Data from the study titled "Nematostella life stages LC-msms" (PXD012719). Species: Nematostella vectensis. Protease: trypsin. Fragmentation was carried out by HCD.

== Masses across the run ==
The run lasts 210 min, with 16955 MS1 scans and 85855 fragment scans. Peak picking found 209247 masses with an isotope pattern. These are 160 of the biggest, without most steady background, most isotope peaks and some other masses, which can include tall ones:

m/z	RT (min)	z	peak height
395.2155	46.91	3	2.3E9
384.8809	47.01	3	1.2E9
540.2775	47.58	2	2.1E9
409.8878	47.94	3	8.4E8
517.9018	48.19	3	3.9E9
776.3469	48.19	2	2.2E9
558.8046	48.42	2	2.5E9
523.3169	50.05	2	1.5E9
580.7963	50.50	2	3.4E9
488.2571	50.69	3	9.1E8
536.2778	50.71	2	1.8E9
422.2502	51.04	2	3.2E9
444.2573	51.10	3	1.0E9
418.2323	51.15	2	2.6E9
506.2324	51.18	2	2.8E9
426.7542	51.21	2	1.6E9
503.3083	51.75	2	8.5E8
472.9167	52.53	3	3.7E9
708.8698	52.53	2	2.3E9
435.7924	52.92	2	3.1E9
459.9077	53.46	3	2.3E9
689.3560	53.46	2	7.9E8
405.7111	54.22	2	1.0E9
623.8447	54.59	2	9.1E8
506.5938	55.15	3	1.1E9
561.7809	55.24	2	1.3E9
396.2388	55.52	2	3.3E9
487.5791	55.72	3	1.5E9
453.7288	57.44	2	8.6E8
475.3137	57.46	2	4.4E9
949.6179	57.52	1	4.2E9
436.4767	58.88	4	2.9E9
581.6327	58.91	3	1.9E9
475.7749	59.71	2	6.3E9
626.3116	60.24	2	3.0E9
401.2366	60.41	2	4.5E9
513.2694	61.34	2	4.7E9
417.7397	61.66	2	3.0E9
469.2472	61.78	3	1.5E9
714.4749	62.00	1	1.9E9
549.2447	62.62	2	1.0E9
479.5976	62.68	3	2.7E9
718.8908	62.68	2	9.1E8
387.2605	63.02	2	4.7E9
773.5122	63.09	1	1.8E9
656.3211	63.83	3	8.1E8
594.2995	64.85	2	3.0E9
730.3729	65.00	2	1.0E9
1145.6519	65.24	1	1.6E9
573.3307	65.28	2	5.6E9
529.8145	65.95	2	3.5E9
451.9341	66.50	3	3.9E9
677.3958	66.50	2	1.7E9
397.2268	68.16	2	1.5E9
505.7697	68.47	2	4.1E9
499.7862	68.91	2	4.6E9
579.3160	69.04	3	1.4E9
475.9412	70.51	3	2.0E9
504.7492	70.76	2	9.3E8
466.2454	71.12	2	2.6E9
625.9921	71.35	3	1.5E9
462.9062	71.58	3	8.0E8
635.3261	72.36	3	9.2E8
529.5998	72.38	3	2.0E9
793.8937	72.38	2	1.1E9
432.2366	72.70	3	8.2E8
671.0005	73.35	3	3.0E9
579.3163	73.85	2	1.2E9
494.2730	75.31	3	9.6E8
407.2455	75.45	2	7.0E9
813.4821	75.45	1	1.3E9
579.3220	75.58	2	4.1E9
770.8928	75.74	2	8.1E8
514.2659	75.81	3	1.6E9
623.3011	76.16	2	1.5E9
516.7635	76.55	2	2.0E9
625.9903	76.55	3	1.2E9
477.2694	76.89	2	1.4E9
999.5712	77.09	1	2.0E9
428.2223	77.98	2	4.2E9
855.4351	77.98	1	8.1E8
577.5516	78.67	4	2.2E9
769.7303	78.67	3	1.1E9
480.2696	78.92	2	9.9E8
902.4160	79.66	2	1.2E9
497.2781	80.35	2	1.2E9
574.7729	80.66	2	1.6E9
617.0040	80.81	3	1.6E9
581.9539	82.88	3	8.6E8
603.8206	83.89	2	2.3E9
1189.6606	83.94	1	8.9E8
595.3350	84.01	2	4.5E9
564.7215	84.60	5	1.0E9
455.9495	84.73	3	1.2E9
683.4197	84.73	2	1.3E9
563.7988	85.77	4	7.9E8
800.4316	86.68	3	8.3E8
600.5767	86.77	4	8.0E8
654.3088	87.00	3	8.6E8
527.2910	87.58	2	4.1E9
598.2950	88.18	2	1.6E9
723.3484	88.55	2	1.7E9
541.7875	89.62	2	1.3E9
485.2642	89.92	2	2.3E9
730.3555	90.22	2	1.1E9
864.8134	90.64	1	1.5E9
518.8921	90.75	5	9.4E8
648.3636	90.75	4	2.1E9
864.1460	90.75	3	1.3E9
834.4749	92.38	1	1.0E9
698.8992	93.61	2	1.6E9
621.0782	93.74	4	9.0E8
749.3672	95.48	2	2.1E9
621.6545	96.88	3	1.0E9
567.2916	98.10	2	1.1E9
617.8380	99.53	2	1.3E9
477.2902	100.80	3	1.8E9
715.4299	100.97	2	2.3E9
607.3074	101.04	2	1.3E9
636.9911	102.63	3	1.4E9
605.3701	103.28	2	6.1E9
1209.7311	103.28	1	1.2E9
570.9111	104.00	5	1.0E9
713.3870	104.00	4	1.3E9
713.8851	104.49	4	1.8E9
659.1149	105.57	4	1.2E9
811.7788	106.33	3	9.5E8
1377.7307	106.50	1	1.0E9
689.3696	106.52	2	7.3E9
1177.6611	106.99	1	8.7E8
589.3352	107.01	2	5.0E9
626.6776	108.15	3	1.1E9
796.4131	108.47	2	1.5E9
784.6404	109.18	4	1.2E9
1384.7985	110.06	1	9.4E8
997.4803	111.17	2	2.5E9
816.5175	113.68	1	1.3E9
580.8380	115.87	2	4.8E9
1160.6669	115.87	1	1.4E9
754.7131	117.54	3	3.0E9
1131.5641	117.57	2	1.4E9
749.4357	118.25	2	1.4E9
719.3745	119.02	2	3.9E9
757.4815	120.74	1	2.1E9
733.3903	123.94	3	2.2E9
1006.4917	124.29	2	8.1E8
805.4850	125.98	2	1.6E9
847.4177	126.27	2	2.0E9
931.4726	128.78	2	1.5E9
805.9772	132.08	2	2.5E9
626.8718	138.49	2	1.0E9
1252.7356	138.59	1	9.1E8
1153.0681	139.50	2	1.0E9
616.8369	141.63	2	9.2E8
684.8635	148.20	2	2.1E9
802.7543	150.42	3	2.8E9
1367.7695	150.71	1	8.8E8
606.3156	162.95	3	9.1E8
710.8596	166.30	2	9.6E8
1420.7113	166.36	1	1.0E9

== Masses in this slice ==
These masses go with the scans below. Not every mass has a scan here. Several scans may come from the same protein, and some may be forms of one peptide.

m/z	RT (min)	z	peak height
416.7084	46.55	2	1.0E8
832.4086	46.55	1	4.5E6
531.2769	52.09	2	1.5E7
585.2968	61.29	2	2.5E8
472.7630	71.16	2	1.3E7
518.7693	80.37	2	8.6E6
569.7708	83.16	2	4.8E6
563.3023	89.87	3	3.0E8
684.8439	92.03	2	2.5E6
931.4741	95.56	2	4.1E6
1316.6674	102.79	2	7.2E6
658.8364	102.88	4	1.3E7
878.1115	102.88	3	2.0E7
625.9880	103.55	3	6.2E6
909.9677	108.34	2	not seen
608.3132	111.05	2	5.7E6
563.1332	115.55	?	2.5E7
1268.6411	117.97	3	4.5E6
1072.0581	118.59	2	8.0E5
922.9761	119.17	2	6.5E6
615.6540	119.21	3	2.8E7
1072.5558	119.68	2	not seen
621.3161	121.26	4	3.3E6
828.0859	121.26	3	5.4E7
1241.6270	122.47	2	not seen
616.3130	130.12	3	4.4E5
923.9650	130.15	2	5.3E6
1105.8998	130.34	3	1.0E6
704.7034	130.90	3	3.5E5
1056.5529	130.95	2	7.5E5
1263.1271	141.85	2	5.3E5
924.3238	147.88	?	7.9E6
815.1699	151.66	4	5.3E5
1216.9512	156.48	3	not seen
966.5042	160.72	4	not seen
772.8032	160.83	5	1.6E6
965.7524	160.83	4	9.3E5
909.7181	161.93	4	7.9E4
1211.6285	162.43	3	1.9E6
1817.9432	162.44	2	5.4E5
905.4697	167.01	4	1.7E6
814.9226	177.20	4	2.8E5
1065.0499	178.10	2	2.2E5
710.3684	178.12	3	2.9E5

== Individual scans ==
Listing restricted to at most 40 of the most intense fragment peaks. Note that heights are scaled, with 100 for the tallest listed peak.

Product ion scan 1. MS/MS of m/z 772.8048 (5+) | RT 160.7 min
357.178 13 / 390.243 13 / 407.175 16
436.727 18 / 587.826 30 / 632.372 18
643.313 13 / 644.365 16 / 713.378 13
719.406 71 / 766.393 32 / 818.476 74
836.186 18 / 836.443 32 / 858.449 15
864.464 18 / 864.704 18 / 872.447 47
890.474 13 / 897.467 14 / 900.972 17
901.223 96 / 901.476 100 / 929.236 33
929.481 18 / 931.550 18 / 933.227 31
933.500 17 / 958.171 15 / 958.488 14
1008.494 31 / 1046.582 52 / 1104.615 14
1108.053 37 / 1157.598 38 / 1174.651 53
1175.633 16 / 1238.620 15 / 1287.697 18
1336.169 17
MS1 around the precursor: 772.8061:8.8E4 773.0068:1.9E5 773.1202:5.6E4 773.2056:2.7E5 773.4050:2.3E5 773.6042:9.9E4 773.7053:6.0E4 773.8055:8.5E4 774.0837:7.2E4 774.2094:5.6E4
Peak identities:
390.243: y3
632.372: y5
719.406: y6
818.476: y7
931.550: y8
1046.582: y9
1174.651: y10
587.826: y10++
644.365: y11++
407.175: b3
900.972: b16++
1157.598: b31+++
357.178: int LQD
Best candidate: MQFLGYHLNIAEVGARMEGLQDVIQDIVSEIKSR, probability 90%
Source protein: Vitellogenin (NEMVEDRAFT_v1g205229, A7S177)

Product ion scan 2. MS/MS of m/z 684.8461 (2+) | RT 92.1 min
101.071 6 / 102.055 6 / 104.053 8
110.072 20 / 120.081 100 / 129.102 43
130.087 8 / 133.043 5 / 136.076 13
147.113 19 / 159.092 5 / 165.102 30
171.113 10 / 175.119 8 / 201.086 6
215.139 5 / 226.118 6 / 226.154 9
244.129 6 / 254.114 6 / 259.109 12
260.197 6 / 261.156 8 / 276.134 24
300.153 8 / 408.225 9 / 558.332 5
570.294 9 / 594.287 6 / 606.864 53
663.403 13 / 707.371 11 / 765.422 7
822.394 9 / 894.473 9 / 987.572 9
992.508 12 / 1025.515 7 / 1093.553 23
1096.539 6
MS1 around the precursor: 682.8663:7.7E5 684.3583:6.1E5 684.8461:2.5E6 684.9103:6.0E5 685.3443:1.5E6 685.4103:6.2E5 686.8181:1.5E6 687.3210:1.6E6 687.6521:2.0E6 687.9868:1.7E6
Peak identities:
147.113: y1
261.156: y2
408.225: y3
594.287: y4
707.371: y5
822.394: y6
992.508: y8
1093.553: y9
276.134: b2
129.102: y1-H2O
130.087: y1-NH3
244.129: y2-NH3
259.109: b2-NH3
171.113: int GL
300.153: int LE[+57.0215]
101.071: imm. Q
120.081: imm. F
Best candidate: FQTGLDLE[+57.0215]FNK, probability 90%
Source protein: Vitellogenin (NEMVEDRAFT_v1g205229, A7S177)

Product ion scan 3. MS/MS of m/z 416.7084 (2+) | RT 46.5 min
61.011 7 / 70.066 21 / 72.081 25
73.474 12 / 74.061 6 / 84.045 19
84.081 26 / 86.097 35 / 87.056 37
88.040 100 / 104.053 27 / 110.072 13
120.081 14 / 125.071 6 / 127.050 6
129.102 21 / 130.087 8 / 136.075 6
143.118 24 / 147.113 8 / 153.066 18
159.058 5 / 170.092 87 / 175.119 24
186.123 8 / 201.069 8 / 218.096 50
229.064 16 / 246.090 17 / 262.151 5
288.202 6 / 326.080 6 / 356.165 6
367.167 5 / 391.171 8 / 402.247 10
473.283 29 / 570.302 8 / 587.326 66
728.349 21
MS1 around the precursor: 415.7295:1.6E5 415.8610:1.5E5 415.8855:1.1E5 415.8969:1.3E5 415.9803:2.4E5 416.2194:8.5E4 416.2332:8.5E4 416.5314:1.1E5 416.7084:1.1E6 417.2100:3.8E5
Peak identities:
175.119: y1
288.202: y2
402.247: y3
473.283: y4
587.326: y5
246.090: b2
570.302: y5-NH3
229.064: b2-NH3
87.056: a1
218.096: a2
86.097: imm. L/I
104.053: imm. M
Best candidate: NMNANLR, probability 99%
Source protein: Vitellogenin (NEMVEDRAFT_v1g205229, A7S177)

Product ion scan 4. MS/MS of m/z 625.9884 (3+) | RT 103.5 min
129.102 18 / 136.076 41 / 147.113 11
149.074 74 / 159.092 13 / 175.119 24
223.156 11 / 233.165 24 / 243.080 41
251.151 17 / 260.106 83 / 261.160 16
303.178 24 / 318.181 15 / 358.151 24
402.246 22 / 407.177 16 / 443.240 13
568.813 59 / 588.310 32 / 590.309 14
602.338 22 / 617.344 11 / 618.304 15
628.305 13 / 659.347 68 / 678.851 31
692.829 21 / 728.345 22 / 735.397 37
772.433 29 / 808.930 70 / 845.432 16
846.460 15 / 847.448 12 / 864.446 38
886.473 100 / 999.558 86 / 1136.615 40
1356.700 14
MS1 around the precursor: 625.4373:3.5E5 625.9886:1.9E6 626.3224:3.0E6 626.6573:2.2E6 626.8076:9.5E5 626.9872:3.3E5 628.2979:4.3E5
Peak identities:
175.119: y1
303.178: y3
402.246: y4
588.310: y5
659.347: y6
772.433: y7
886.473: y8
999.558: y9
1136.615: y10
568.813: y10++
1356.700: y12
678.851: y12++
735.397: y13++
808.930: y14++
260.106: b2
407.177: b3
864.446: y15-NH3++
243.080: b2-NH3
223.156: int HL-CO
233.165: int FL-CO
251.151: int HL
261.160: int FL
318.181: int FLG
358.151: int GYH
136.076: imm. Y
Best candidate: MQFLGYHLNIAE[+57.0215]VGAR, probability 90%
Source protein: Vitellogenin (NEMVEDRAFT_v1g205229, A7S177)

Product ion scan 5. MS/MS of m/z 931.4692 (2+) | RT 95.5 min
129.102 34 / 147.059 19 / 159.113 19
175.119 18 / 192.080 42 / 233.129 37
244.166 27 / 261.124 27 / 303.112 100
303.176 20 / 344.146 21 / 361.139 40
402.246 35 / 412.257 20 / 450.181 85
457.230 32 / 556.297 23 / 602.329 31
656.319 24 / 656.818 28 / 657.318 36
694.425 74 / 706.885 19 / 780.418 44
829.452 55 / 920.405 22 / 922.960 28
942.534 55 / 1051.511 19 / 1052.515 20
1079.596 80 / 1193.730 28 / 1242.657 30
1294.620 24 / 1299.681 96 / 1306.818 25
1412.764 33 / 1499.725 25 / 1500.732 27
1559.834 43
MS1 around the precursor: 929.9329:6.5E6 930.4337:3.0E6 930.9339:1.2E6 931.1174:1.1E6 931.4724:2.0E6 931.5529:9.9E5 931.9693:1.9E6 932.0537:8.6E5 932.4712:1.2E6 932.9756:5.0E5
Against scan 4, this peptide measures about 14.02 Da lighter. Recurring here: that scan's y1, y3 and y4.
Peak identities:
175.119: y1
303.176: y3
402.246: y4
602.329: y6
829.452: y8
942.534: y9
1079.596: y10
1242.657: y11
1299.681: y12
1412.764: y13
706.885: y13++
1559.834: y14
780.418: y14++
303.112: b2
450.181: b3
920.405: b7
147.059: a1
922.960: parent-NH3++
412.257: int LNIA
Best candidate: [+43.0058]-MQFLGYHLNIAEVGAR, probability 70%
Source protein: Vitellogenin (NEMVEDRAFT_v1g205229, A7S177), if the peptide is right

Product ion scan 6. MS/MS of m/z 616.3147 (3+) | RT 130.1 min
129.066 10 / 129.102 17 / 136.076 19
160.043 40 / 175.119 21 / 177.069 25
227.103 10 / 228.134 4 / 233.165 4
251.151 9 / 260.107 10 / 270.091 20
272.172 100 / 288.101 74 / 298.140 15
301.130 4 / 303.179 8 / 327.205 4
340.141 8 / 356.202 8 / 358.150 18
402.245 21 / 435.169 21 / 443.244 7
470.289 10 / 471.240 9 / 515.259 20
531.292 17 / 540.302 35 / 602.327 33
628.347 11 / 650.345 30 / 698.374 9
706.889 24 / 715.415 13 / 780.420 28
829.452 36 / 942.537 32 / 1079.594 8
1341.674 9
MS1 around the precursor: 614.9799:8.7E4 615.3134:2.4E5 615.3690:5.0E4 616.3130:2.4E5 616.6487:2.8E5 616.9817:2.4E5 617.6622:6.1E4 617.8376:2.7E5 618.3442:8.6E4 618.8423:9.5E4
Against scan 4, this peptide measures about 29.02 Da lighter. Recurring here: scan 4's y1, y3 and y4.
Peak identities:
175.119: y1
303.179: y3
402.245: y4
531.292: y5
602.327: y6
715.415: y7
829.452: y8
942.537: y9
1079.594: y10
540.302: y10++
650.345: y12++
706.889: y13++
780.420: y14++
160.043: b1
288.101: b2
435.169: b3
270.091: b2-H2O
260.107: a2
129.066: int GA
228.134: int LN
251.151: int HL
301.130: int YH
358.150: int GYH
136.076: imm. Y
Best candidate: [+27.9949]-MQFLGYHLNIAEVGAR, probability 90%
Source protein: Vitellogenin (NEMVEDRAFT_v1g205229, A7S177)

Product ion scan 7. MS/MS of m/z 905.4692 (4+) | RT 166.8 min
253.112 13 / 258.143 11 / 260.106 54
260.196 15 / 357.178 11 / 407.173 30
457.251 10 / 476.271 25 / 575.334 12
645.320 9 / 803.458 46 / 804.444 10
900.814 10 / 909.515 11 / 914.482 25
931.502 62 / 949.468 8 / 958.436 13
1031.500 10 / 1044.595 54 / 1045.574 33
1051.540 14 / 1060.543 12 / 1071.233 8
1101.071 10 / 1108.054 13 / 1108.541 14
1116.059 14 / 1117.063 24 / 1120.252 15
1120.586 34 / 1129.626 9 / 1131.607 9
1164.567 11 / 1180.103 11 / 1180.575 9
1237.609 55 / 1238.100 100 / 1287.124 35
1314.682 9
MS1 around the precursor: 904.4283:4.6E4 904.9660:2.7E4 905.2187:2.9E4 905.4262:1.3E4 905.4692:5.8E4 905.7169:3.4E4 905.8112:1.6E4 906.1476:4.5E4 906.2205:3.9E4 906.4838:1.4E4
Peak identities:
260.196: y2
476.271: y4
575.334: y5
803.458: y7
931.502: y8
1044.595: y9
1051.540: y19++
1101.071: y20++
1314.682: y24++
914.482: y25+++
1071.233: y29+++
1120.252: y30+++
260.106: b2
407.173: b3
1116.059: b20++
1180.575: b21++
1238.100: b22++
457.251: y8-H2O++
357.178: int IQD
1120.586: y30+++ M+1
Best candidate: MQFLGYHLNIAEVGARMEGLQ[+0.9840]DVIQDIVSEIK at M+1, probability 50%; alternatively MQFLGYHLNIAEVGARMEGLQDVIQDIVSEIK at M+2, probability 35%
The extra dalton could be deamidation or an isotope peak.
Source protein: Vitellogenin (NEMVEDRAFT_v1g205229, A7S177)

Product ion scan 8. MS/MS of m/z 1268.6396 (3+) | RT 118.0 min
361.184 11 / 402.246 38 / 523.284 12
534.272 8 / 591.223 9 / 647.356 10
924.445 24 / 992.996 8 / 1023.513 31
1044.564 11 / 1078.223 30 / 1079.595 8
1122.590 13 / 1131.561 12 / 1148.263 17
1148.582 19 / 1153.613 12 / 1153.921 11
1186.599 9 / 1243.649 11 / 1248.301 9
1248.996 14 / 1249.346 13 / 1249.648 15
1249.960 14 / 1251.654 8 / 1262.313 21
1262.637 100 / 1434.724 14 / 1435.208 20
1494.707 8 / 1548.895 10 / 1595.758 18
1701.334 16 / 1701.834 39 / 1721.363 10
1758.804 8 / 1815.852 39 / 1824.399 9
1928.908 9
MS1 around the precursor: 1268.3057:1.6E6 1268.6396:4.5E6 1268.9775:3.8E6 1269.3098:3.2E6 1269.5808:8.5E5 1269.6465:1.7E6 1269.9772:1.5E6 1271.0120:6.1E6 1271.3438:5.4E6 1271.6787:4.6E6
Peak identities: none
Best candidate: none found

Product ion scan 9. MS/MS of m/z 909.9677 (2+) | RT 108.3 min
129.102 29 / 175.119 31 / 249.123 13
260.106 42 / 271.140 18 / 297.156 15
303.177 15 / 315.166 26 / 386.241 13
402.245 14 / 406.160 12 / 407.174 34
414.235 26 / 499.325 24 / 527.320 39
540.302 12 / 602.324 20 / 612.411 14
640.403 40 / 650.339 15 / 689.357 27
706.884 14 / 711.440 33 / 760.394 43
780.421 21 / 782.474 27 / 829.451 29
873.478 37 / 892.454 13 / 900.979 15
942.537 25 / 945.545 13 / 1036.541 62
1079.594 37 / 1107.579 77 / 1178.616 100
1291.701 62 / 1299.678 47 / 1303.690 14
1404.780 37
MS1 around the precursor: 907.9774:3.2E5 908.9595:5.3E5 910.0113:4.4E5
Against scan 4, this peptide measures about 57.02 Da lighter. Recurring here: scan 4's b2, b3, y1, y3 and y4. Shifted by that mass, divided by the ion's charge: scan 4's y6 to 602.324, y8 to 829.451, y9 to 942.537, y10 to 1079.594, y10++ to 540.302.
Peak identities:
175.119: y1
303.177: y3
402.245: y4
602.324: y6
829.451: y8
942.537: y9
1079.594: y10
540.302: y10++
1299.678: y12
650.339: y12++
706.884: y13++
780.421: y14++
260.106: b2
407.174: b3
Best candidate: MQFLGYHLNIAEVGAR, probability 99%
Source protein: Vitellogenin (NEMVEDRAFT_v1g205229, A7S177)
Probably co-isolated: KADVLLAAYLASEVAQR (2+), giving b3 315.166, b4 414.235, b5 527.320, b6 640.403, y6 689.357, b7 711.440, y7 760.394, b8 782.474, y8 873.478, b9 945.545, y9 1036.541, y10 1107.579, y11 1178.616, y12 1291.701, y13 1404.780

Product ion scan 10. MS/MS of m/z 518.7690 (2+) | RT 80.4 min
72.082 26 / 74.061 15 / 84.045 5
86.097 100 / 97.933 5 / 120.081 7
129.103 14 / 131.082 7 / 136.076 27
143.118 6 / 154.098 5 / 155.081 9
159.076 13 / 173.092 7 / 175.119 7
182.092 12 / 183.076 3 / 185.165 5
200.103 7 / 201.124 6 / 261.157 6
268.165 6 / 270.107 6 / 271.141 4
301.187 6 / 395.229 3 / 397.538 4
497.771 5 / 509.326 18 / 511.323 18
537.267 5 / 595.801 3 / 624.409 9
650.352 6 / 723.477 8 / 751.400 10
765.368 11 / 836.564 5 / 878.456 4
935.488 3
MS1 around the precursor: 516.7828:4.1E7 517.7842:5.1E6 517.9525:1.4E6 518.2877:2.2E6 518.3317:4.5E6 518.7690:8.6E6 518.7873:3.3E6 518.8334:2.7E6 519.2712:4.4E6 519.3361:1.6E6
Peak identities:
261.157: y2
537.267: y4
650.352: y5
765.368: y6
878.456: y7
935.488: y8
159.076: b2
129.103: y1-H2O
74.061: a1
131.082: a2
84.045: imm. E-H2O
86.097: imm. L/I
120.081: imm. F
Best candidate: TGLDLEFNK, probability 95%
Source protein: Vitellogenin (NEMVEDRAFT_v1g205229, A7S177)

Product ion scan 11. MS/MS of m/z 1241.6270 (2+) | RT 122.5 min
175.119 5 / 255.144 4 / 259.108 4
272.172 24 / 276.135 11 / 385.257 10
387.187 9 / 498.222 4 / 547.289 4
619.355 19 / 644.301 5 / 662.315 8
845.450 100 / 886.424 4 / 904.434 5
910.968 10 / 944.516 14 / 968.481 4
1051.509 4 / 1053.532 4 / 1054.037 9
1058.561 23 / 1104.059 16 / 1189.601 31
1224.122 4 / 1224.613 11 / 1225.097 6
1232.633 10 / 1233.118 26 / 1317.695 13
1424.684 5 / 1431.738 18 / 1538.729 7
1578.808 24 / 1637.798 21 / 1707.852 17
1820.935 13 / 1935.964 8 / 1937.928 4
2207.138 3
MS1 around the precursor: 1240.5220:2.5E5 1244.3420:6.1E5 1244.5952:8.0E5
Compared with scan 2, the neutral mass is about 1113.56 Da heavier. Shared peaks include scan 2's b2. Shifted by that mass: that scan's y4 to 1707.852 (y14 here), y5 to 1820.935 (y15 here), y6 to 1935.964 (y16 here).
Peak identities:
175.119: y1
272.172: y2
385.257: y3
619.355: y5
845.450: y7
944.516: y8
1058.561: y9
1189.601: y10
1317.695: y11
1431.738: y12
1578.808: y13
1707.852: y14
1820.935: y15
910.968: y15++
1935.964: y16
968.481: y16++
1053.532: y18++
1104.059: y19++
276.135: b2
547.289: b5
662.315: b6
904.434: b8
1051.509: b9
1424.684: b12
1538.729: b13
1637.798: b14
255.144: y2-NH3
259.108: b2-NH3
644.301: b6-H2O
886.424: b8-H2O
1233.118: parent-NH3++
387.187: int TGLD
1054.037: y18++ M+1
Best candidate: FQTGLDLEFNKMNVPESFLPR, probability 99%
Source protein: Vitellogenin (NEMVEDRAFT_v1g205229, A7S177)

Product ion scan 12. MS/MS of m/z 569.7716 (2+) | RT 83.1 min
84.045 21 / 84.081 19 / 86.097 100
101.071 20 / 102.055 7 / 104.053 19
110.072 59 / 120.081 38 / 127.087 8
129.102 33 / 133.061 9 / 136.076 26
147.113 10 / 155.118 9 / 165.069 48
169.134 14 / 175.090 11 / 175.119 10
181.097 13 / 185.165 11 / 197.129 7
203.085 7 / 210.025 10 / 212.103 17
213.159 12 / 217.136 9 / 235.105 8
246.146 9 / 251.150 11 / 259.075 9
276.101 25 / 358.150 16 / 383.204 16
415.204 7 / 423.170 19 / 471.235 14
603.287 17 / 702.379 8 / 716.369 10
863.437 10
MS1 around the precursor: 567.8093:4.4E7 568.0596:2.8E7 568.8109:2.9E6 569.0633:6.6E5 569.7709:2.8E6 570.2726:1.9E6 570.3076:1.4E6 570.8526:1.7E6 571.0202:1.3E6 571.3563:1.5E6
Peak identities:
133.061: y1
246.146: y2
383.204: y3
603.287: y5
716.369: y6
863.437: y7
276.101: b2
423.170: b3
212.103: b2-CH4SO
259.075: b2-NH3
251.150: int HL
358.150: int GYH
471.235: int LGYH
84.045: imm. Q-NH3
86.097: imm. L/I
101.071: imm. Q
104.053: imm. M
110.072: imm. H
120.081: imm. F
136.076: imm. Y
Best candidate: M[+15.9949]QFLGYHLN, probability 99%
Source protein: Vitellogenin (NEMVEDRAFT_v1g205229, A7S177)

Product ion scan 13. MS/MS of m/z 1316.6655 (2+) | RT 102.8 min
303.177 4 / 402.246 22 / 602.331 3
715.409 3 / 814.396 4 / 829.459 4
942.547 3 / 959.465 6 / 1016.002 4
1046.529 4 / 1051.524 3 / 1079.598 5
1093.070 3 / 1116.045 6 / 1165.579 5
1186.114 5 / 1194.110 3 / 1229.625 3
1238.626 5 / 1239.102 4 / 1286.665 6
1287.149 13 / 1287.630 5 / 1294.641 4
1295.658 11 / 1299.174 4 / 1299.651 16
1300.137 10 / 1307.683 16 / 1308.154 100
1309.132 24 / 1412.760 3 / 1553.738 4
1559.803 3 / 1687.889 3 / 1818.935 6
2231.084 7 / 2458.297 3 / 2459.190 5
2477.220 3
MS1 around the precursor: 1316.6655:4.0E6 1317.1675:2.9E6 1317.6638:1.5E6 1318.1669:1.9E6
Relative to scan 9, the neutral mass is about 813.40 Da heavier. Recurring here: that scan's y3, y4, y6, y8, y9 and y10.
Peak identities:
303.177: y3
402.246: y4
602.331: y6
715.409: y7
829.459: y8
942.547: y9
1079.598: y10
1412.760: y13
1687.889: y15
1818.935: y16
814.396: b7
1553.738: b13
959.465: b16++
1016.002: b17++
1051.524: b18++
2231.084: b19
1116.045: b19++
1165.579: b20++
1229.625: b22++
1093.070: y19-NH3++
1308.154: parent-NH3++
Best candidate: NMNANLRMQFLGYHLNIAEVGAR, probability 99%
Source protein: Vitellogenin (NEMVEDRAFT_v1g205229, A7S177)

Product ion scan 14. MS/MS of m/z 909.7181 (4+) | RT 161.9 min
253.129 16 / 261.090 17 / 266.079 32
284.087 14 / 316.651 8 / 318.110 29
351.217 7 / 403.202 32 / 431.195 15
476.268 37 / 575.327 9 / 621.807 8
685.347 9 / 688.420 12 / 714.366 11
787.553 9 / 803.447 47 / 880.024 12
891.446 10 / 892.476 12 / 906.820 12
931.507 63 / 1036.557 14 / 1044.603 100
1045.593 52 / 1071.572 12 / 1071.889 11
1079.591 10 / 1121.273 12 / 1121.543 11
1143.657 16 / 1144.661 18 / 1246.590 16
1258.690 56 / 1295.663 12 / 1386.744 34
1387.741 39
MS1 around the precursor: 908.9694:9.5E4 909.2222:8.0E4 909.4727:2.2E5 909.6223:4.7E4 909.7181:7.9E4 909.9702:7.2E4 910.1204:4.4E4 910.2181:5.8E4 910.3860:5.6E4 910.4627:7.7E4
Peak identities:
476.268: y4
688.420: y6
803.447: y7
931.507: y8
1044.603: y9
1143.657: y10
1258.690: y11
1386.744: y12
1144.661: y10 M+1
1387.741: y12 M+1
Best candidate: MQFLGYHLNIAEVGARM[+15.9949]EGLQDVIQDIVSEIK at M+3, probability 45%; alternatively M[+15.9949]QFLGYHLNIAEVGARMEGLQDVIQDIVSEIK at M+3, probability 40%
The peaks do not settle the modification site.
Source protein: Vitellogenin (NEMVEDRAFT_v1g205229, A7S177)

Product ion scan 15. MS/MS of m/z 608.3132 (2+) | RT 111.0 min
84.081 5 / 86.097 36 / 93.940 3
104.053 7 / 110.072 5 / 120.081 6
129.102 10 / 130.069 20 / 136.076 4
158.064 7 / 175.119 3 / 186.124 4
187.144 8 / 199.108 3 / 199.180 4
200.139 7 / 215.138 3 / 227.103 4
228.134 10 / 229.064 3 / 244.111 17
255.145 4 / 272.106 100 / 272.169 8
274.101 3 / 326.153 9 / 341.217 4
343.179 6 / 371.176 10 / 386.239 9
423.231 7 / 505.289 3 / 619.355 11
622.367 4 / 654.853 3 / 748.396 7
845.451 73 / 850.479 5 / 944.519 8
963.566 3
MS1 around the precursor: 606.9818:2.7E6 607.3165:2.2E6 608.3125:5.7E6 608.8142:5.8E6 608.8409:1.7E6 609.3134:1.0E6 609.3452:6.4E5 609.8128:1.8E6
Against scan 11, the neutral mass is about 1266.63 Da lighter. Recurring here: that scan's y1, y2, y5, y7 and y8. Shifted by that mass: that scan's b13 to 272.106 (b2 here), b14 to 371.176 (b3 here).
Peak identities:
175.119: y1
272.169: y2
619.355: y5
748.396: y6
845.451: y7
423.231: y7++
944.519: y8
158.064: b1
272.106: b2
371.176: b3
255.145: y2-NH3
130.069: a1
244.111: a2
343.179: a3
199.108: int PE-CO
227.103: int PE
86.097: imm. L/I
104.053: imm. M
120.081: imm. F
Best candidate: [+26.0157]-MNVPESFLPR, probability 90%
Source protein: Vitellogenin (NEMVEDRAFT_v1g205229, A7S177)

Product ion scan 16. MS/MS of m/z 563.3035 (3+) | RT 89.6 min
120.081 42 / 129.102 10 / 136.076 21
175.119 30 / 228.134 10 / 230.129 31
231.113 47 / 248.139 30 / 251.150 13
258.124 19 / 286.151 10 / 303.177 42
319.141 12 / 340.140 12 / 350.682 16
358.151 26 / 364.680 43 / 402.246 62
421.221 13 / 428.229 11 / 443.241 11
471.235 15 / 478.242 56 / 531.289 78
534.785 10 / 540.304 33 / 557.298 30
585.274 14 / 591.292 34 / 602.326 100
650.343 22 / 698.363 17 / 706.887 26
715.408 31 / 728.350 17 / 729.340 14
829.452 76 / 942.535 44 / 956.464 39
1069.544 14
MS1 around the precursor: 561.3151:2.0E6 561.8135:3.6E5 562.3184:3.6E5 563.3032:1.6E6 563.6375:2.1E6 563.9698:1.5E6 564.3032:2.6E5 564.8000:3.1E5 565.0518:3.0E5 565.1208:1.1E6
Relative to scan 9, this peptide measures about 131.03 Da lighter. The peaks in common include that scan's y3, y4, y6, y8, y9, y10++, y12++ and y13++.
Peak identities:
175.119: y1
303.177: y3
402.246: y4
531.289: y5
602.326: y6
715.408: y7
829.452: y8
942.535: y9
540.304: y10++
650.343: y12++
706.887: y13++
286.151: y3-NH3
258.124: b2-H2O
428.229: b4-H2O
591.292: b5-H2O
728.350: b6-H2O
729.340: b6-NH3
364.680: b6-H2O++
421.221: b7-H2O++
956.464: b8-NH3
478.242: b8-H2O++
1069.544: b9-NH3
534.785: b9-H2O++
248.139: a2
557.298: parent-H2O+++
228.134: int LN
251.150: int HL
358.151: int GYH
471.235: int LGYH
120.081: imm. F
136.076: imm. Y
Best candidate: QFLGYHLNIAEVGAR, probability 99%
Source protein: Vitellogenin (NEMVEDRAFT_v1g205229, A7S177)

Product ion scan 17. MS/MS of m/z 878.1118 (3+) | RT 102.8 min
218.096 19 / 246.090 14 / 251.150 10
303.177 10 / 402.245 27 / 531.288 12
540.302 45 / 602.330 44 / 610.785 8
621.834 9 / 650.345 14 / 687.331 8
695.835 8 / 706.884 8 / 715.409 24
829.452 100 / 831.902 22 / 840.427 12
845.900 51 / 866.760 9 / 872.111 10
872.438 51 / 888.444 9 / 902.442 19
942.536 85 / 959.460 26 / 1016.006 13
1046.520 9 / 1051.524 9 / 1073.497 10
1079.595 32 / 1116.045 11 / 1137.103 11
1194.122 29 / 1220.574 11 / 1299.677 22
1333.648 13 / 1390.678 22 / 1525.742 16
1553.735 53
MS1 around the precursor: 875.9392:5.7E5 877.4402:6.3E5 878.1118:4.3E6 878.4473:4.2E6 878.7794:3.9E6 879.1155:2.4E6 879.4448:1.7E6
The same neutral mass as scan 13, at another charge and at about the same time. Recurring here: that scan's b19++, y3, y4, y6, y7, y8, y9 and y10.
Peak identities:
303.177: y3
402.245: y4
531.288: y5
602.330: y6
715.409: y7
829.452: y8
942.536: y9
1079.595: y10
540.302: y10++
621.834: y11++
1299.677: y12
650.345: y12++
706.884: y13++
1137.103: y20++
1194.122: y21++
246.090: b2
1073.497: b9
1220.574: b10
610.785: b10++
1333.648: b11
1390.678: b12
695.835: b12++
1553.735: b13
845.900: b14++
902.442: b15++
959.460: b16++
1016.006: b17++
1051.524: b18++
1116.045: b19++
687.331: b12-NH3++
218.096: a2
1525.742: a13
872.111: parent-H2O+++
872.438: parent-NH3+++
251.150: int HL
Best candidate: NMNANLRMQFLGYHLNIAEVGAR, probability 99%
Source protein: Vitellogenin (NEMVEDRAFT_v1g205229, A7S177)

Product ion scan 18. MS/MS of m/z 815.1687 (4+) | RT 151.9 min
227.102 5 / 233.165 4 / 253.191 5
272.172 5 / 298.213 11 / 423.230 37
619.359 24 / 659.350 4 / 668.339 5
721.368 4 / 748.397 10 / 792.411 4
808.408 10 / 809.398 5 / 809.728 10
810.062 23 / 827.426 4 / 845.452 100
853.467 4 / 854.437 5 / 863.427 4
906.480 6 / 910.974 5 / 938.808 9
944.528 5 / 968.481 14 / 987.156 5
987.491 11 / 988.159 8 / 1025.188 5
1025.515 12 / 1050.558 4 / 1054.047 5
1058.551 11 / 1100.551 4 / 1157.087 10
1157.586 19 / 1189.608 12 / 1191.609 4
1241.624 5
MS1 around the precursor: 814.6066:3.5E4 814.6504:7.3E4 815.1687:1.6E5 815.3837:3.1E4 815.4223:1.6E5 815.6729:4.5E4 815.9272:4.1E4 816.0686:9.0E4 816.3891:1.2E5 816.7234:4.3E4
Peak identities:
272.172: y2
619.359: y5
748.397: y6
845.452: y7
423.230: y7++
944.528: y8
1058.551: y9
1189.608: y10
659.350: y11++
854.437: y14++
910.974: y15++
968.481: y16++
1241.624: y21++
987.156: y25+++
298.213: b3
1050.558: b9
1157.087: b20++
827.426: y7-H2O
1191.609: b11-NH3
227.102: int PE
987.491: y25+++ M+1
1157.586: b20++ M+1
Best candidate: LAIFSDKFQTGLDLEFNKMNVPESFLPR at M+1, probability 60%; alternatively LAIFSDKFQ[+0.9840]TGLDLEFNKMNVPESFLPR, probability 10%
The extra dalton could be deamidation or an isotope peak.
Source protein: Vitellogenin (NEMVEDRAFT_v1g205229, A7S177), if the peptide is right

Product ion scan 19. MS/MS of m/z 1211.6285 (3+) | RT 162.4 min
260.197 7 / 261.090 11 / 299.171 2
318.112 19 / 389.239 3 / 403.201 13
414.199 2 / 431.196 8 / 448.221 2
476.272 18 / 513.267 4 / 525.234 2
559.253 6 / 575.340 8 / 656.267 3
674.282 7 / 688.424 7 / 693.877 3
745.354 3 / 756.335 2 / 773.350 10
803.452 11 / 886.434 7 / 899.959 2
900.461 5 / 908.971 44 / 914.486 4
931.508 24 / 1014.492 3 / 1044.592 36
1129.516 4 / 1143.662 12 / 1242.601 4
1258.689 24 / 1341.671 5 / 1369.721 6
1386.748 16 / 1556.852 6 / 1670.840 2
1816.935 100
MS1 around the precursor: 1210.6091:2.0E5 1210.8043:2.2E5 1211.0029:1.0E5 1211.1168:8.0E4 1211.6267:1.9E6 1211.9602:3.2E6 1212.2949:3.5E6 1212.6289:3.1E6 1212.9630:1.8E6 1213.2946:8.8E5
Peak identities:
260.197: y2
389.239: y3
476.272: y4
575.340: y5
688.424: y6
803.452: y7
931.508: y8
1044.592: y9
1143.662: y10
1258.689: y11
1386.748: y12
693.877: y12++
1556.852: y14
756.335: b6
914.486: y8-NH3
1369.721: y12-NH3
899.959: b16-H2O++
1816.935: parent++
261.090: int ME
299.171: int NIA
318.112: int MEG
414.199: int GLQD
431.196: int MEGL
Best candidate: M[+15.9949]QFLGYHLNIAEVGARMEGLQDVIQDIVSEIK, probability 80%; alternatively MQFLGYHLNIAEVGARM[+15.9949]EGLQDVIQDIVSEIK, probability 10%
The peaks do not settle the modification site.
Source protein: Vitellogenin (NEMVEDRAFT_v1g205229, A7S177)

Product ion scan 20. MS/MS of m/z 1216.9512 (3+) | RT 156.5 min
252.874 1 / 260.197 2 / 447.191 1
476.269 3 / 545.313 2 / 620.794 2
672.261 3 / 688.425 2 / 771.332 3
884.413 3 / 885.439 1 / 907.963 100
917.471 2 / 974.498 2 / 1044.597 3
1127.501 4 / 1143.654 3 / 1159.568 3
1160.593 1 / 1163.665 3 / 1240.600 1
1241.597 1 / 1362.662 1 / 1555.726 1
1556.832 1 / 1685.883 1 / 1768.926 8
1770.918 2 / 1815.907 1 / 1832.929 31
Peak identities:
260.197: y2
476.269: y4
688.425: y6
1044.597: y9
1143.654: y10
1556.832: y14
1685.883: y15
1832.929: y16
1768.926: y16-CH4SO
1815.907: y16-NH3
907.963: y16-H2O++
447.191: int M[+15.9949]EGL
Best candidate: M[+15.9949]QFLGYHLNIAEVGARM[+15.9949]EGLQDVIQDIVSEIK, probability 90%
Source protein: Vitellogenin (NEMVEDRAFT_v1g205229, A7S177)

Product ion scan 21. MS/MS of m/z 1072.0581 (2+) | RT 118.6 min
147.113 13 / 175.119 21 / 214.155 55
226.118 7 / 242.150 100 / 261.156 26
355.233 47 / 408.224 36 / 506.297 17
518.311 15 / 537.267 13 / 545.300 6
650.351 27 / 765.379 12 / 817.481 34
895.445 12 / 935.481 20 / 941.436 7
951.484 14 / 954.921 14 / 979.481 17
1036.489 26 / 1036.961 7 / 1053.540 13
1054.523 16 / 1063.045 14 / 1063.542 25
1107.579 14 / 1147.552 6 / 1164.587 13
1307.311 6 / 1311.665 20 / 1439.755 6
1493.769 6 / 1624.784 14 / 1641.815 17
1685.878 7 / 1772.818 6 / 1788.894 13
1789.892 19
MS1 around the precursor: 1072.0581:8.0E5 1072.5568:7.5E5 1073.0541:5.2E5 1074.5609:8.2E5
Compared with scan 2, the neutral mass is about 774.42 Da heavier. Shared peaks include scan 2's y1, y2 and y3.
Peak identities:
147.113: y1
261.156: y2
408.224: y3
537.267: y4
650.351: y5
765.379: y6
935.481: y8
1164.587: y10
1311.665: y11
1439.755: y12
1641.815: y14
1788.894: y15
951.484: y16++
242.150: b2
355.233: b3
1107.579: b9
1493.769: b13
1147.552: y10-NH3
1624.784: y14-NH3
214.155: a2
1063.045: parent-H2O++
1063.542: parent-NH3++
1789.892: y15 M+1
Best candidate: [+57.0215]-LAIFSDKFQTGLDLEFNK, probability 70%
Source protein: Vitellogenin (NEMVEDRAFT_v1g205229, A7S177), if the peptide is right

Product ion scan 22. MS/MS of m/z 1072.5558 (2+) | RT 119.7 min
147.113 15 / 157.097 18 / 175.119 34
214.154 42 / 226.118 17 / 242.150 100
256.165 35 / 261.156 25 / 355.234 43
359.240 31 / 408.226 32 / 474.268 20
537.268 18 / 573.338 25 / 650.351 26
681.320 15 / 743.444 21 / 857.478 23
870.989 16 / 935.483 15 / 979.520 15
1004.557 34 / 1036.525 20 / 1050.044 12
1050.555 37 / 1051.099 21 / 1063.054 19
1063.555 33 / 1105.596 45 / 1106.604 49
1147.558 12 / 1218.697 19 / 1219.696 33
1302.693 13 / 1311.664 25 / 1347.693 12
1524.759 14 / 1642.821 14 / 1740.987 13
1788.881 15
Peak identities: none
Best candidate: no peptide assigned

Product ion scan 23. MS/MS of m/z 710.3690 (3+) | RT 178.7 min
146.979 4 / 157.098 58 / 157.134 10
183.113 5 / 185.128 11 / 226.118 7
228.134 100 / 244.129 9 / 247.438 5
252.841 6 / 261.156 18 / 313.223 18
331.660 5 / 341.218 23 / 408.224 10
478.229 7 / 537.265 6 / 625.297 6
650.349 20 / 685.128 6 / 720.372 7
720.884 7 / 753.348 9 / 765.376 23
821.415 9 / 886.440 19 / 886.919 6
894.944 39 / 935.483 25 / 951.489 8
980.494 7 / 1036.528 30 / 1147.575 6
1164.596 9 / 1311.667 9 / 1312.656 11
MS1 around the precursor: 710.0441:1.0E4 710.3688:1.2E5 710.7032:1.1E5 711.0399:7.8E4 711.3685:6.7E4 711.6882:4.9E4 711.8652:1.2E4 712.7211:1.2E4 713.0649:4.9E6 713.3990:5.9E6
Against scan 10, this peptide measures about 1092.56 Da heavier. Shared peaks include that scan's y2, y4, y5, y6 and y8.
Peak identities:
261.156: y2
408.224: y3
537.265: y4
650.349: y5
765.376: y6
935.483: y8
1036.528: y9
1164.596: y10
1311.667: y11
720.372: y12++
821.415: y14++
894.944: y15++
951.489: y16++
157.098: b1
228.134: b2
341.218: b3
244.129: y2-NH3
1147.575: y10-NH3
886.440: y15-NH3++
313.223: a3
157.134: int AI-CO
185.128: int AI
478.229: int FSDK
Best candidate: [+43.0058]-LAIFSDKFQTGLDLEFNK, probability 90%
Source protein: Vitellogenin (NEMVEDRAFT_v1g205229, A7S177)

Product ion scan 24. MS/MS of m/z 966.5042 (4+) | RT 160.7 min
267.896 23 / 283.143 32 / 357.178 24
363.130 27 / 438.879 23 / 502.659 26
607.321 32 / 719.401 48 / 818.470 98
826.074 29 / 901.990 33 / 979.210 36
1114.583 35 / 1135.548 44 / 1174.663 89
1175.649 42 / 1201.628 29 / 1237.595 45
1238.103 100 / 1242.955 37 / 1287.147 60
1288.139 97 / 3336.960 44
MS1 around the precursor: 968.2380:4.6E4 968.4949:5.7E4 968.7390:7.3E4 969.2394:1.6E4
Peak identities:
719.401: y6
818.470: y7
1237.595: b22++
357.178: int LQD
1238.103: b22++ M+1
Best candidate: MQFLGYHLNIAEVGARMEGLQDVIQDIVSEIKSR at M+3, probability 60%
Source protein: Vitellogenin (NEMVEDRAFT_v1g205229, A7S177), if the peptide is right

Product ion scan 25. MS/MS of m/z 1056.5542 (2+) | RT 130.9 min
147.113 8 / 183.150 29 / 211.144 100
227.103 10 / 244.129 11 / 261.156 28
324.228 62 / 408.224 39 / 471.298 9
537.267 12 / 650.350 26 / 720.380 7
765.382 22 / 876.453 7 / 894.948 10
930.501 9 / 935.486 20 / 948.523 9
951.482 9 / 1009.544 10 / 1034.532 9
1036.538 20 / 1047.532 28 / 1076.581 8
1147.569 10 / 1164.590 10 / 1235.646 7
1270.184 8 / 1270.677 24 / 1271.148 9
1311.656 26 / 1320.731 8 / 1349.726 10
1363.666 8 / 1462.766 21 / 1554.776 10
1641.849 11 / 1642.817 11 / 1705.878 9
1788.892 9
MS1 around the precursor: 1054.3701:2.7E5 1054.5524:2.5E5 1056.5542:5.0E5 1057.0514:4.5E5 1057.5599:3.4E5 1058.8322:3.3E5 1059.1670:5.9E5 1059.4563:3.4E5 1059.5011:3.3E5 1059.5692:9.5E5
Against scan 23, the neutral mass is about 16.99 Da lighter. Shared peaks include that scan's y6, y8, y9, y10, y11, y12++, y15++ and y16++. Shifted by that mass: scan 23's b2 to 211.144, b3 to 324.228.
Peak identities:
147.113: y1
261.156: y2
408.224: y3
537.267: y4
650.350: y5
765.382: y6
935.486: y8
1036.538: y9
1164.590: y10
1311.656: y11
720.380: y12++
1554.776: y13
1788.892: y15
894.948: y15++
951.482: y16++
211.144: b2
324.228: b3
471.298: b4
948.523: b8
1076.581: b9
1462.766: b13
244.129: y2-NH3
1147.569: y10-NH3
930.501: b8-H2O
183.150: a2
Best candidate: [+26.0157]-LAIFSDKFQTGLDLEFNK, probability 90%
Source protein: Vitellogenin (NEMVEDRAFT_v1g205229, A7S177)

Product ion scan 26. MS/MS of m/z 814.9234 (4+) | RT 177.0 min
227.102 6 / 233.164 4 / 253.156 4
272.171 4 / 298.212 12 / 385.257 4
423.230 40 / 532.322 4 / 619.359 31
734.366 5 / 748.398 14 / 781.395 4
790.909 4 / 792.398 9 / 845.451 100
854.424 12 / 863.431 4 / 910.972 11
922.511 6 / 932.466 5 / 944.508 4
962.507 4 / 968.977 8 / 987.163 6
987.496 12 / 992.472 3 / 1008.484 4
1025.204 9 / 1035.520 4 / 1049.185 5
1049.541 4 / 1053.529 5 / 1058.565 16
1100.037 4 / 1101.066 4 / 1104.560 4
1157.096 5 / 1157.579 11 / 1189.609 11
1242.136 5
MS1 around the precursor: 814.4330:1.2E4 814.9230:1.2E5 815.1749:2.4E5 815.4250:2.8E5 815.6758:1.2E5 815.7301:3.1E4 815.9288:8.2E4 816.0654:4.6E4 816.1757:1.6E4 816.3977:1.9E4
Against scan 11, this peptide measures about 774.43 Da heavier. Recurring here: that scan's y3, y5, y7, y8, y9, y10, y15++ and y18++.
Peak identities:
272.171: y2
385.257: y3
619.359: y5
748.398: y6
845.451: y7
423.230: y7++
944.508: y8
1058.565: y9
1189.609: y10
854.424: y14++
910.972: y15++
1053.529: y18++
987.163: y25+++
298.212: b3
532.322: b5
922.511: b8
1157.096: b20++
781.395: y13-NH3++
227.102: int PE
987.496: y25+++ M+1
Best candidate: LAIFSDKFQTGLDLEFNKMNVPESFLPR, probability 99%
Source protein: Vitellogenin (NEMVEDRAFT_v1g205229, A7S177)

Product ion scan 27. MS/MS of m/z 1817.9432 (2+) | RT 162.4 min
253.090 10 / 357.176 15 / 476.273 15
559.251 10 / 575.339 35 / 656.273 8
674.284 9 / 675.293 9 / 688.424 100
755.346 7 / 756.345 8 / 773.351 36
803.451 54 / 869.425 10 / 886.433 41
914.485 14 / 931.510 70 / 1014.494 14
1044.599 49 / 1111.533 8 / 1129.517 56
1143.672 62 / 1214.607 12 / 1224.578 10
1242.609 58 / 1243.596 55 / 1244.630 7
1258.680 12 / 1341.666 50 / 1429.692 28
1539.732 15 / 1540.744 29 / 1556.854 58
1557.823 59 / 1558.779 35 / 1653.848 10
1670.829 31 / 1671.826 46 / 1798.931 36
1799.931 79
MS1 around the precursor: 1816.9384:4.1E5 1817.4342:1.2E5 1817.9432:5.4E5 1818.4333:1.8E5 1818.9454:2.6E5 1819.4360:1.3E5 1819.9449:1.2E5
Peak identities:
476.273: y4
575.339: y5
688.424: y6
803.451: y7
931.510: y8
1044.599: y9
1143.672: y10
1258.680: y11
1556.854: y14
756.345: b6
914.485: y8-NH3
1799.931: y16-NH3
357.176: int LQD
Best candidate: M[+15.9949]QFLGYHLNIAEVGARMEGLQDVIQDIVSEIK at M+2, probability 80%; alternatively MQFLGYHLNIAEVGARM[+15.9949]EGLQDVIQDIVSEIK at M+2, probability 5%
The peaks do not settle the modification site.
Source protein: Vitellogenin (NEMVEDRAFT_v1g205229, A7S177)

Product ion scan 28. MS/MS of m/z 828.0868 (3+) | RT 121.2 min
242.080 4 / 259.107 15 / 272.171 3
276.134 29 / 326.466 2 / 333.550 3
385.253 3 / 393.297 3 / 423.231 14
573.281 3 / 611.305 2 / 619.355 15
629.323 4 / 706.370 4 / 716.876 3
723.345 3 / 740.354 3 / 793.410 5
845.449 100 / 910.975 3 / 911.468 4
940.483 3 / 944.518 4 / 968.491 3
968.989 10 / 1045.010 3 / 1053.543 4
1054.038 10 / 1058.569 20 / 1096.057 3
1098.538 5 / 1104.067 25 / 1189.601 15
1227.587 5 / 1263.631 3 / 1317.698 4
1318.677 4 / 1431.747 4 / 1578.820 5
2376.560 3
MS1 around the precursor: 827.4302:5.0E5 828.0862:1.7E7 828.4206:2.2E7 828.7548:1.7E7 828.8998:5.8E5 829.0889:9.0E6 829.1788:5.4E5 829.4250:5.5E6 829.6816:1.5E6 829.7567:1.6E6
Same neutral mass as scan 11, in a different charge state. Recurring here: that scan's y10, y11, y12, y13, y15++, y16++, y18++ and y19++.
Peak identities:
272.171: y2
385.253: y3
619.355: y5
845.449: y7
423.231: y7++
944.518: y8
1058.569: y9
1189.601: y10
1317.698: y11
1431.747: y12
1578.820: y13
910.975: y15++
968.491: y16++
1053.543: y18++
1104.067: y19++
276.134: b2
1045.010: y18-NH3++
259.107: b2-NH3
911.468: y15++ M+1
1054.038: y18++ M+1
Best candidate: FQTGLDLEFNKMNVPESFLPR, probability 99%
Source protein: Vitellogenin (NEMVEDRAFT_v1g205229, A7S177)

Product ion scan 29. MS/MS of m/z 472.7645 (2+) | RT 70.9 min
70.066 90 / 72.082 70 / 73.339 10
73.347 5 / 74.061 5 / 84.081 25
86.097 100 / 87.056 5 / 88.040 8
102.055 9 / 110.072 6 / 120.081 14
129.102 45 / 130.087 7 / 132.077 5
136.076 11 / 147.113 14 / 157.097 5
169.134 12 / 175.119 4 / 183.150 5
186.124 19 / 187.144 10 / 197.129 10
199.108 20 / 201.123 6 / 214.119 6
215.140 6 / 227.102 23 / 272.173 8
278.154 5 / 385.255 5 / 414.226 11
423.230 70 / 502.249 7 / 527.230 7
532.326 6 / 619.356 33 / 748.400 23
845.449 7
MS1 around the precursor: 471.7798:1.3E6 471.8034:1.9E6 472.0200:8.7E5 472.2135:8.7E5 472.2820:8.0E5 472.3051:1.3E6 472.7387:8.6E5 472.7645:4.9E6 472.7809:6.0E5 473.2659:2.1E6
Relative to scan 28, this peptide measures about 1537.72 Da lighter. Shared peaks include scan 28's y2, y3, y5, y7 and y7++.
Peak identities:
175.119: y1
272.173: y2
385.255: y3
532.326: y4
619.356: y5
748.400: y6
845.449: y7
423.230: y7++
197.129: b2
414.226: y7-H2O++
169.134: a2
199.108: int PE-CO
227.102: int PE
70.066: imm. P
72.082: imm. V
86.097: imm. L/I
102.055: imm. E
120.081: imm. F
Best candidate: VPESFLPR, probability 99%
Source protein: Vitellogenin (NEMVEDRAFT_v1g205229, A7S177)

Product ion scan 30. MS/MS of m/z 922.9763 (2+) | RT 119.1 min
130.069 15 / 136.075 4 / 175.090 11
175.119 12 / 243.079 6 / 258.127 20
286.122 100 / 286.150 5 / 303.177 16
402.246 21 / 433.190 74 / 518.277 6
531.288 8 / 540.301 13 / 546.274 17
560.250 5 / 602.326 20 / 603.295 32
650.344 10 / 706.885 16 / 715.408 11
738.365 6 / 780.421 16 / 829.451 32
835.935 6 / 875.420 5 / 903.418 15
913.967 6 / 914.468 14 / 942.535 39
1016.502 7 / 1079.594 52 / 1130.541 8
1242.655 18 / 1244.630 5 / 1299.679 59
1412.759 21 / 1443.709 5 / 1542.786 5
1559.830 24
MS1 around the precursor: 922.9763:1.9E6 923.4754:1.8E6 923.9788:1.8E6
Compared with scan 9, this peptide measures about 26.02 Da heavier. The peaks in common include that scan's y8, y9, y10, y10++, y12, y12++, y13++ and y14++. Shifted by that mass: scan 9's b2 to 286.122, b3 to 433.190.
Peak identities:
175.119: y1
303.177: y3
402.246: y4
531.288: y5
602.326: y6
715.408: y7
829.451: y8
942.535: y9
1079.594: y10
540.301: y10++
1242.655: y11
1299.679: y12
650.344: y12++
1412.759: y13
706.885: y13++
1559.830: y14
780.421: y14++
286.122: b2
433.190: b3
546.274: b4
603.295: b5
903.418: b7
1016.502: b8
1130.541: b9
1443.709: b12
1542.786: b13
286.150: y3-NH3
130.069: a1
258.127: a2
518.277: a4
875.420: a7
913.967: parent-H2O++
914.468: parent-NH3++
136.075: imm. Y
Best candidate: [+26.0157]-MQFLGYHLNIAEVGAR, probability 85%
Source protein: Vitellogenin (NEMVEDRAFT_v1g205229, A7S177)

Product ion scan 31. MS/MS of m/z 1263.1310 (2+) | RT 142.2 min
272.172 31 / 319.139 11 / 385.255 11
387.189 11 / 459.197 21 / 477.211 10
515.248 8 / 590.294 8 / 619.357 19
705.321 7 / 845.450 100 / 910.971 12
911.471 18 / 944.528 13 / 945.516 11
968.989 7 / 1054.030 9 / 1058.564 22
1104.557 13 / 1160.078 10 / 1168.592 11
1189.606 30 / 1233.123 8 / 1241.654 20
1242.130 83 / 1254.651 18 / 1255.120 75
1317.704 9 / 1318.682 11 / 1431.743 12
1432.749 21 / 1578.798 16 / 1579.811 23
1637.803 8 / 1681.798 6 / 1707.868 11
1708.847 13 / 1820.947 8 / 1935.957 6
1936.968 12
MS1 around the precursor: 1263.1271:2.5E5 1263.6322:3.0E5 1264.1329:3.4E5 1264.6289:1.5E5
Against scan 11, the neutral mass is about 43.01 Da heavier. Shared peaks include scan 11's y10, y11, y12, y13, y14, y15, y15++ and y16. Shifted by that mass: scan 11's b2 to 319.139, b5 to 590.294, b6 to 705.321.
Peak identities:
272.172: y2
385.255: y3
619.357: y5
845.450: y7
944.528: y8
1058.564: y9
1189.606: y10
1317.704: y11
1431.743: y12
1578.798: y13
1707.868: y14
1820.947: y15
910.971: y15++
1935.957: y16
319.139: b2
477.211: b4
590.294: b5
705.321: b6
459.197: b4-H2O
387.189: int TGLD
911.471: y15++ M+1
1432.749: y12 M+1
1579.811: y13 M+1
1936.968: y16 M+1
Best candidate: [+43.0058]-FQTGLDLEFNKMNVPESFLPR, probability 85%
Source protein: Vitellogenin (NEMVEDRAFT_v1g205229, A7S177)

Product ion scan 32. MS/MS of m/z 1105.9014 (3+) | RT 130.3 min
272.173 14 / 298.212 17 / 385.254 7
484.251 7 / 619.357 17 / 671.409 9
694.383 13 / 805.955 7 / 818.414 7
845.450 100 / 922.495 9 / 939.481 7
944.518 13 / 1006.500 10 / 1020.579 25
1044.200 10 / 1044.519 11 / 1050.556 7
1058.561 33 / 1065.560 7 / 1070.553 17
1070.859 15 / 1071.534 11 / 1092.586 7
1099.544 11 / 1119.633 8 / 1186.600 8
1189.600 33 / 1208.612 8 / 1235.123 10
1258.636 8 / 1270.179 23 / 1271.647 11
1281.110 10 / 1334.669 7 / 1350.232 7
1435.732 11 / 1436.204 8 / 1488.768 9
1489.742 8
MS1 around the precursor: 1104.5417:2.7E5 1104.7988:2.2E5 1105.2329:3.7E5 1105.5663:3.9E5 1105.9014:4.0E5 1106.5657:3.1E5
Peak identities:
272.173: y2
385.254: y3
619.357: y5
845.450: y7
944.518: y8
1058.561: y9
1436.204: y24++
1044.519: y26+++
298.212: b3
922.495: b8
1050.556: b9
1208.612: b11
1186.600: b20++
Best candidate: LAIFSDKFQTGLDLEFNK[+43.0058]M[+15.9949]NVPESFLPR, probability 35%
Source protein: Vitellogenin (NEMVEDRAFT_v1g205229, A7S177), if the peptide is right

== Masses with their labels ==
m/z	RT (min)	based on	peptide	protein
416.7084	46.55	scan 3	NMNANLR	Vitellogenin (A7S177)
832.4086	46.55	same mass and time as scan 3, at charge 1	NMNANLR	Vitellogenin (A7S177)
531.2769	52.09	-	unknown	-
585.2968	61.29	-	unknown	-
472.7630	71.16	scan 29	VPESFLPR	Vitellogenin (A7S177)
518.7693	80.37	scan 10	TGLDLEFNK	Vitellogenin (A7S177)
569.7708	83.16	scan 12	M[+15.9949]QFLGYHLN	Vitellogenin (A7S177)
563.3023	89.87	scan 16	QFLGYHLNIAEVGAR	Vitellogenin (A7S177)
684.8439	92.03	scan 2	FQTGLDLE[+57.0215]FNK	Vitellogenin (A7S177)
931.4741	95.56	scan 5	[+43.0058]-MQFLGYHLNIAEVGAR (uncertain)	Vitellogenin (A7S177), if the peptide is right
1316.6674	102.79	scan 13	NMNANLRMQFLGYHLNIAEVGAR	Vitellogenin (A7S177)
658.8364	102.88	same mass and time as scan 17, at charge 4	NMNANLRMQFLGYHLNIAEVGAR	Vitellogenin (A7S177)
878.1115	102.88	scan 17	NMNANLRMQFLGYHLNIAEVGAR	Vitellogenin (A7S177)
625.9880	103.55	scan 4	MQFLGYHLNIAE[+57.0215]VGAR	Vitellogenin (A7S177)
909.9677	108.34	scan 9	MQFLGYHLNIAEVGAR	Vitellogenin (A7S177)
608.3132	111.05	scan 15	[+26.0157]-MNVPESFLPR	Vitellogenin (A7S177)
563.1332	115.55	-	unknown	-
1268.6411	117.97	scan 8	unknown	-
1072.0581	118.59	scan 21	[+57.0215]-LAIFSDKFQTGLDLEFNK (uncertain)	Vitellogenin (A7S177), if the peptide is right
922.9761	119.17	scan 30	[+26.0157]-MQFLGYHLNIAEVGAR	Vitellogenin (A7S177)
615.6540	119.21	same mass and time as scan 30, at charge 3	[+26.0157]-MQFLGYHLNIAEVGAR	Vitellogenin (A7S177)
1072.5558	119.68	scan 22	unknown	-
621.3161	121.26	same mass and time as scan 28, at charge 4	FQTGLDLEFNKMNVPESFLPR	Vitellogenin (A7S177)
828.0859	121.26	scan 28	FQTGLDLEFNKMNVPESFLPR	Vitellogenin (A7S177)
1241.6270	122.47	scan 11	FQTGLDLEFNKMNVPESFLPR	Vitellogenin (A7S177)
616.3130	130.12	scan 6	[+27.9949]-MQFLGYHLNIAEVGAR	Vitellogenin (A7S177)
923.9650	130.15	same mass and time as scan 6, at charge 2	[+27.9949]-MQFLGYHLNIAEVGAR	Vitellogenin (A7S177)
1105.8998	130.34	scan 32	LAIFSDKFQTGLDLEFNK[+43.0058]M[+15.9949]NVPESFLPR (only a guess)	Vitellogenin (A7S177), if the peptide is right
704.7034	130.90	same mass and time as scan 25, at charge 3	[+26.0157]-LAIFSDKFQTGLDLEFNK	Vitellogenin (A7S177)
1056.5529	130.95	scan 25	[+26.0157]-LAIFSDKFQTGLDLEFNK	Vitellogenin (A7S177)
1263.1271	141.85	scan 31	[+43.0058]-FQTGLDLEFNKMNVPESFLPR	Vitellogenin (A7S177)
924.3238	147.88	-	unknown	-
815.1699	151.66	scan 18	LAIFSDKFQTGLDLEFNKMNVPESFLPR at M+1 (uncertain)	Vitellogenin (A7S177), if the peptide is right
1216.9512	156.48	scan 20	M[+15.9949]QFLGYHLNIAEVGARM[+15.9949]EGLQDVIQDIVSEIK	Vitellogenin (A7S177)
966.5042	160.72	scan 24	MQFLGYHLNIAEVGARMEGLQDVIQDIVSEIKSR at M+3 (uncertain)	Vitellogenin (A7S177), if the peptide is right
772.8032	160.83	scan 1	MQFLGYHLNIAEVGARMEGLQDVIQDIVSEIKSR	Vitellogenin (A7S177)
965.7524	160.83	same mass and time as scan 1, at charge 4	MQFLGYHLNIAEVGARMEGLQDVIQDIVSEIKSR	Vitellogenin (A7S177)
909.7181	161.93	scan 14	MQFLGYHLNIAEVGARM[+15.9949]EGLQDVIQDIVSEIK at M+3 (site uncertain)	Vitellogenin (A7S177)
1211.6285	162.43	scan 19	M[+15.9949]QFLGYHLNIAEVGARMEGLQDVIQDIVSEIK (site uncertain)	Vitellogenin (A7S177)
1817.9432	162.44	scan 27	M[+15.9949]QFLGYHLNIAEVGARMEGLQDVIQDIVSEIK at M+2 (site uncertain)	Vitellogenin (A7S177)
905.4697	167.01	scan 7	MQFLGYHLNIAEVGARMEGLQ[+0.9840]DVIQDIVSEIK at M+1 (uncertain)	Vitellogenin (A7S177)
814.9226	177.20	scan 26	LAIFSDKFQTGLDLEFNKMNVPESFLPR	Vitellogenin (A7S177)
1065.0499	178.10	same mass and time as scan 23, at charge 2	[+43.0058]-LAIFSDKFQTGLDLEFNK	Vitellogenin (A7S177)
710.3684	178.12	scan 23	[+43.0058]-LAIFSDKFQTGLDLEFNK	Vitellogenin (A7S177)

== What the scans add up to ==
- Scans 1, 2, 3, 4, 6, 7, 9, 10, 11, 12, 13, 14, 15, 16, 17, 19, 20, 23, 25, 26, 27, 28, 29, 30 and 31: 14 peptides of Vitellogenin (NEMVEDRAFT_v1g205229, A7S177). These scans cover residues 717-785 of its 1488 residues. Scans 5, 18, 21, 24 and 32 may belong here too.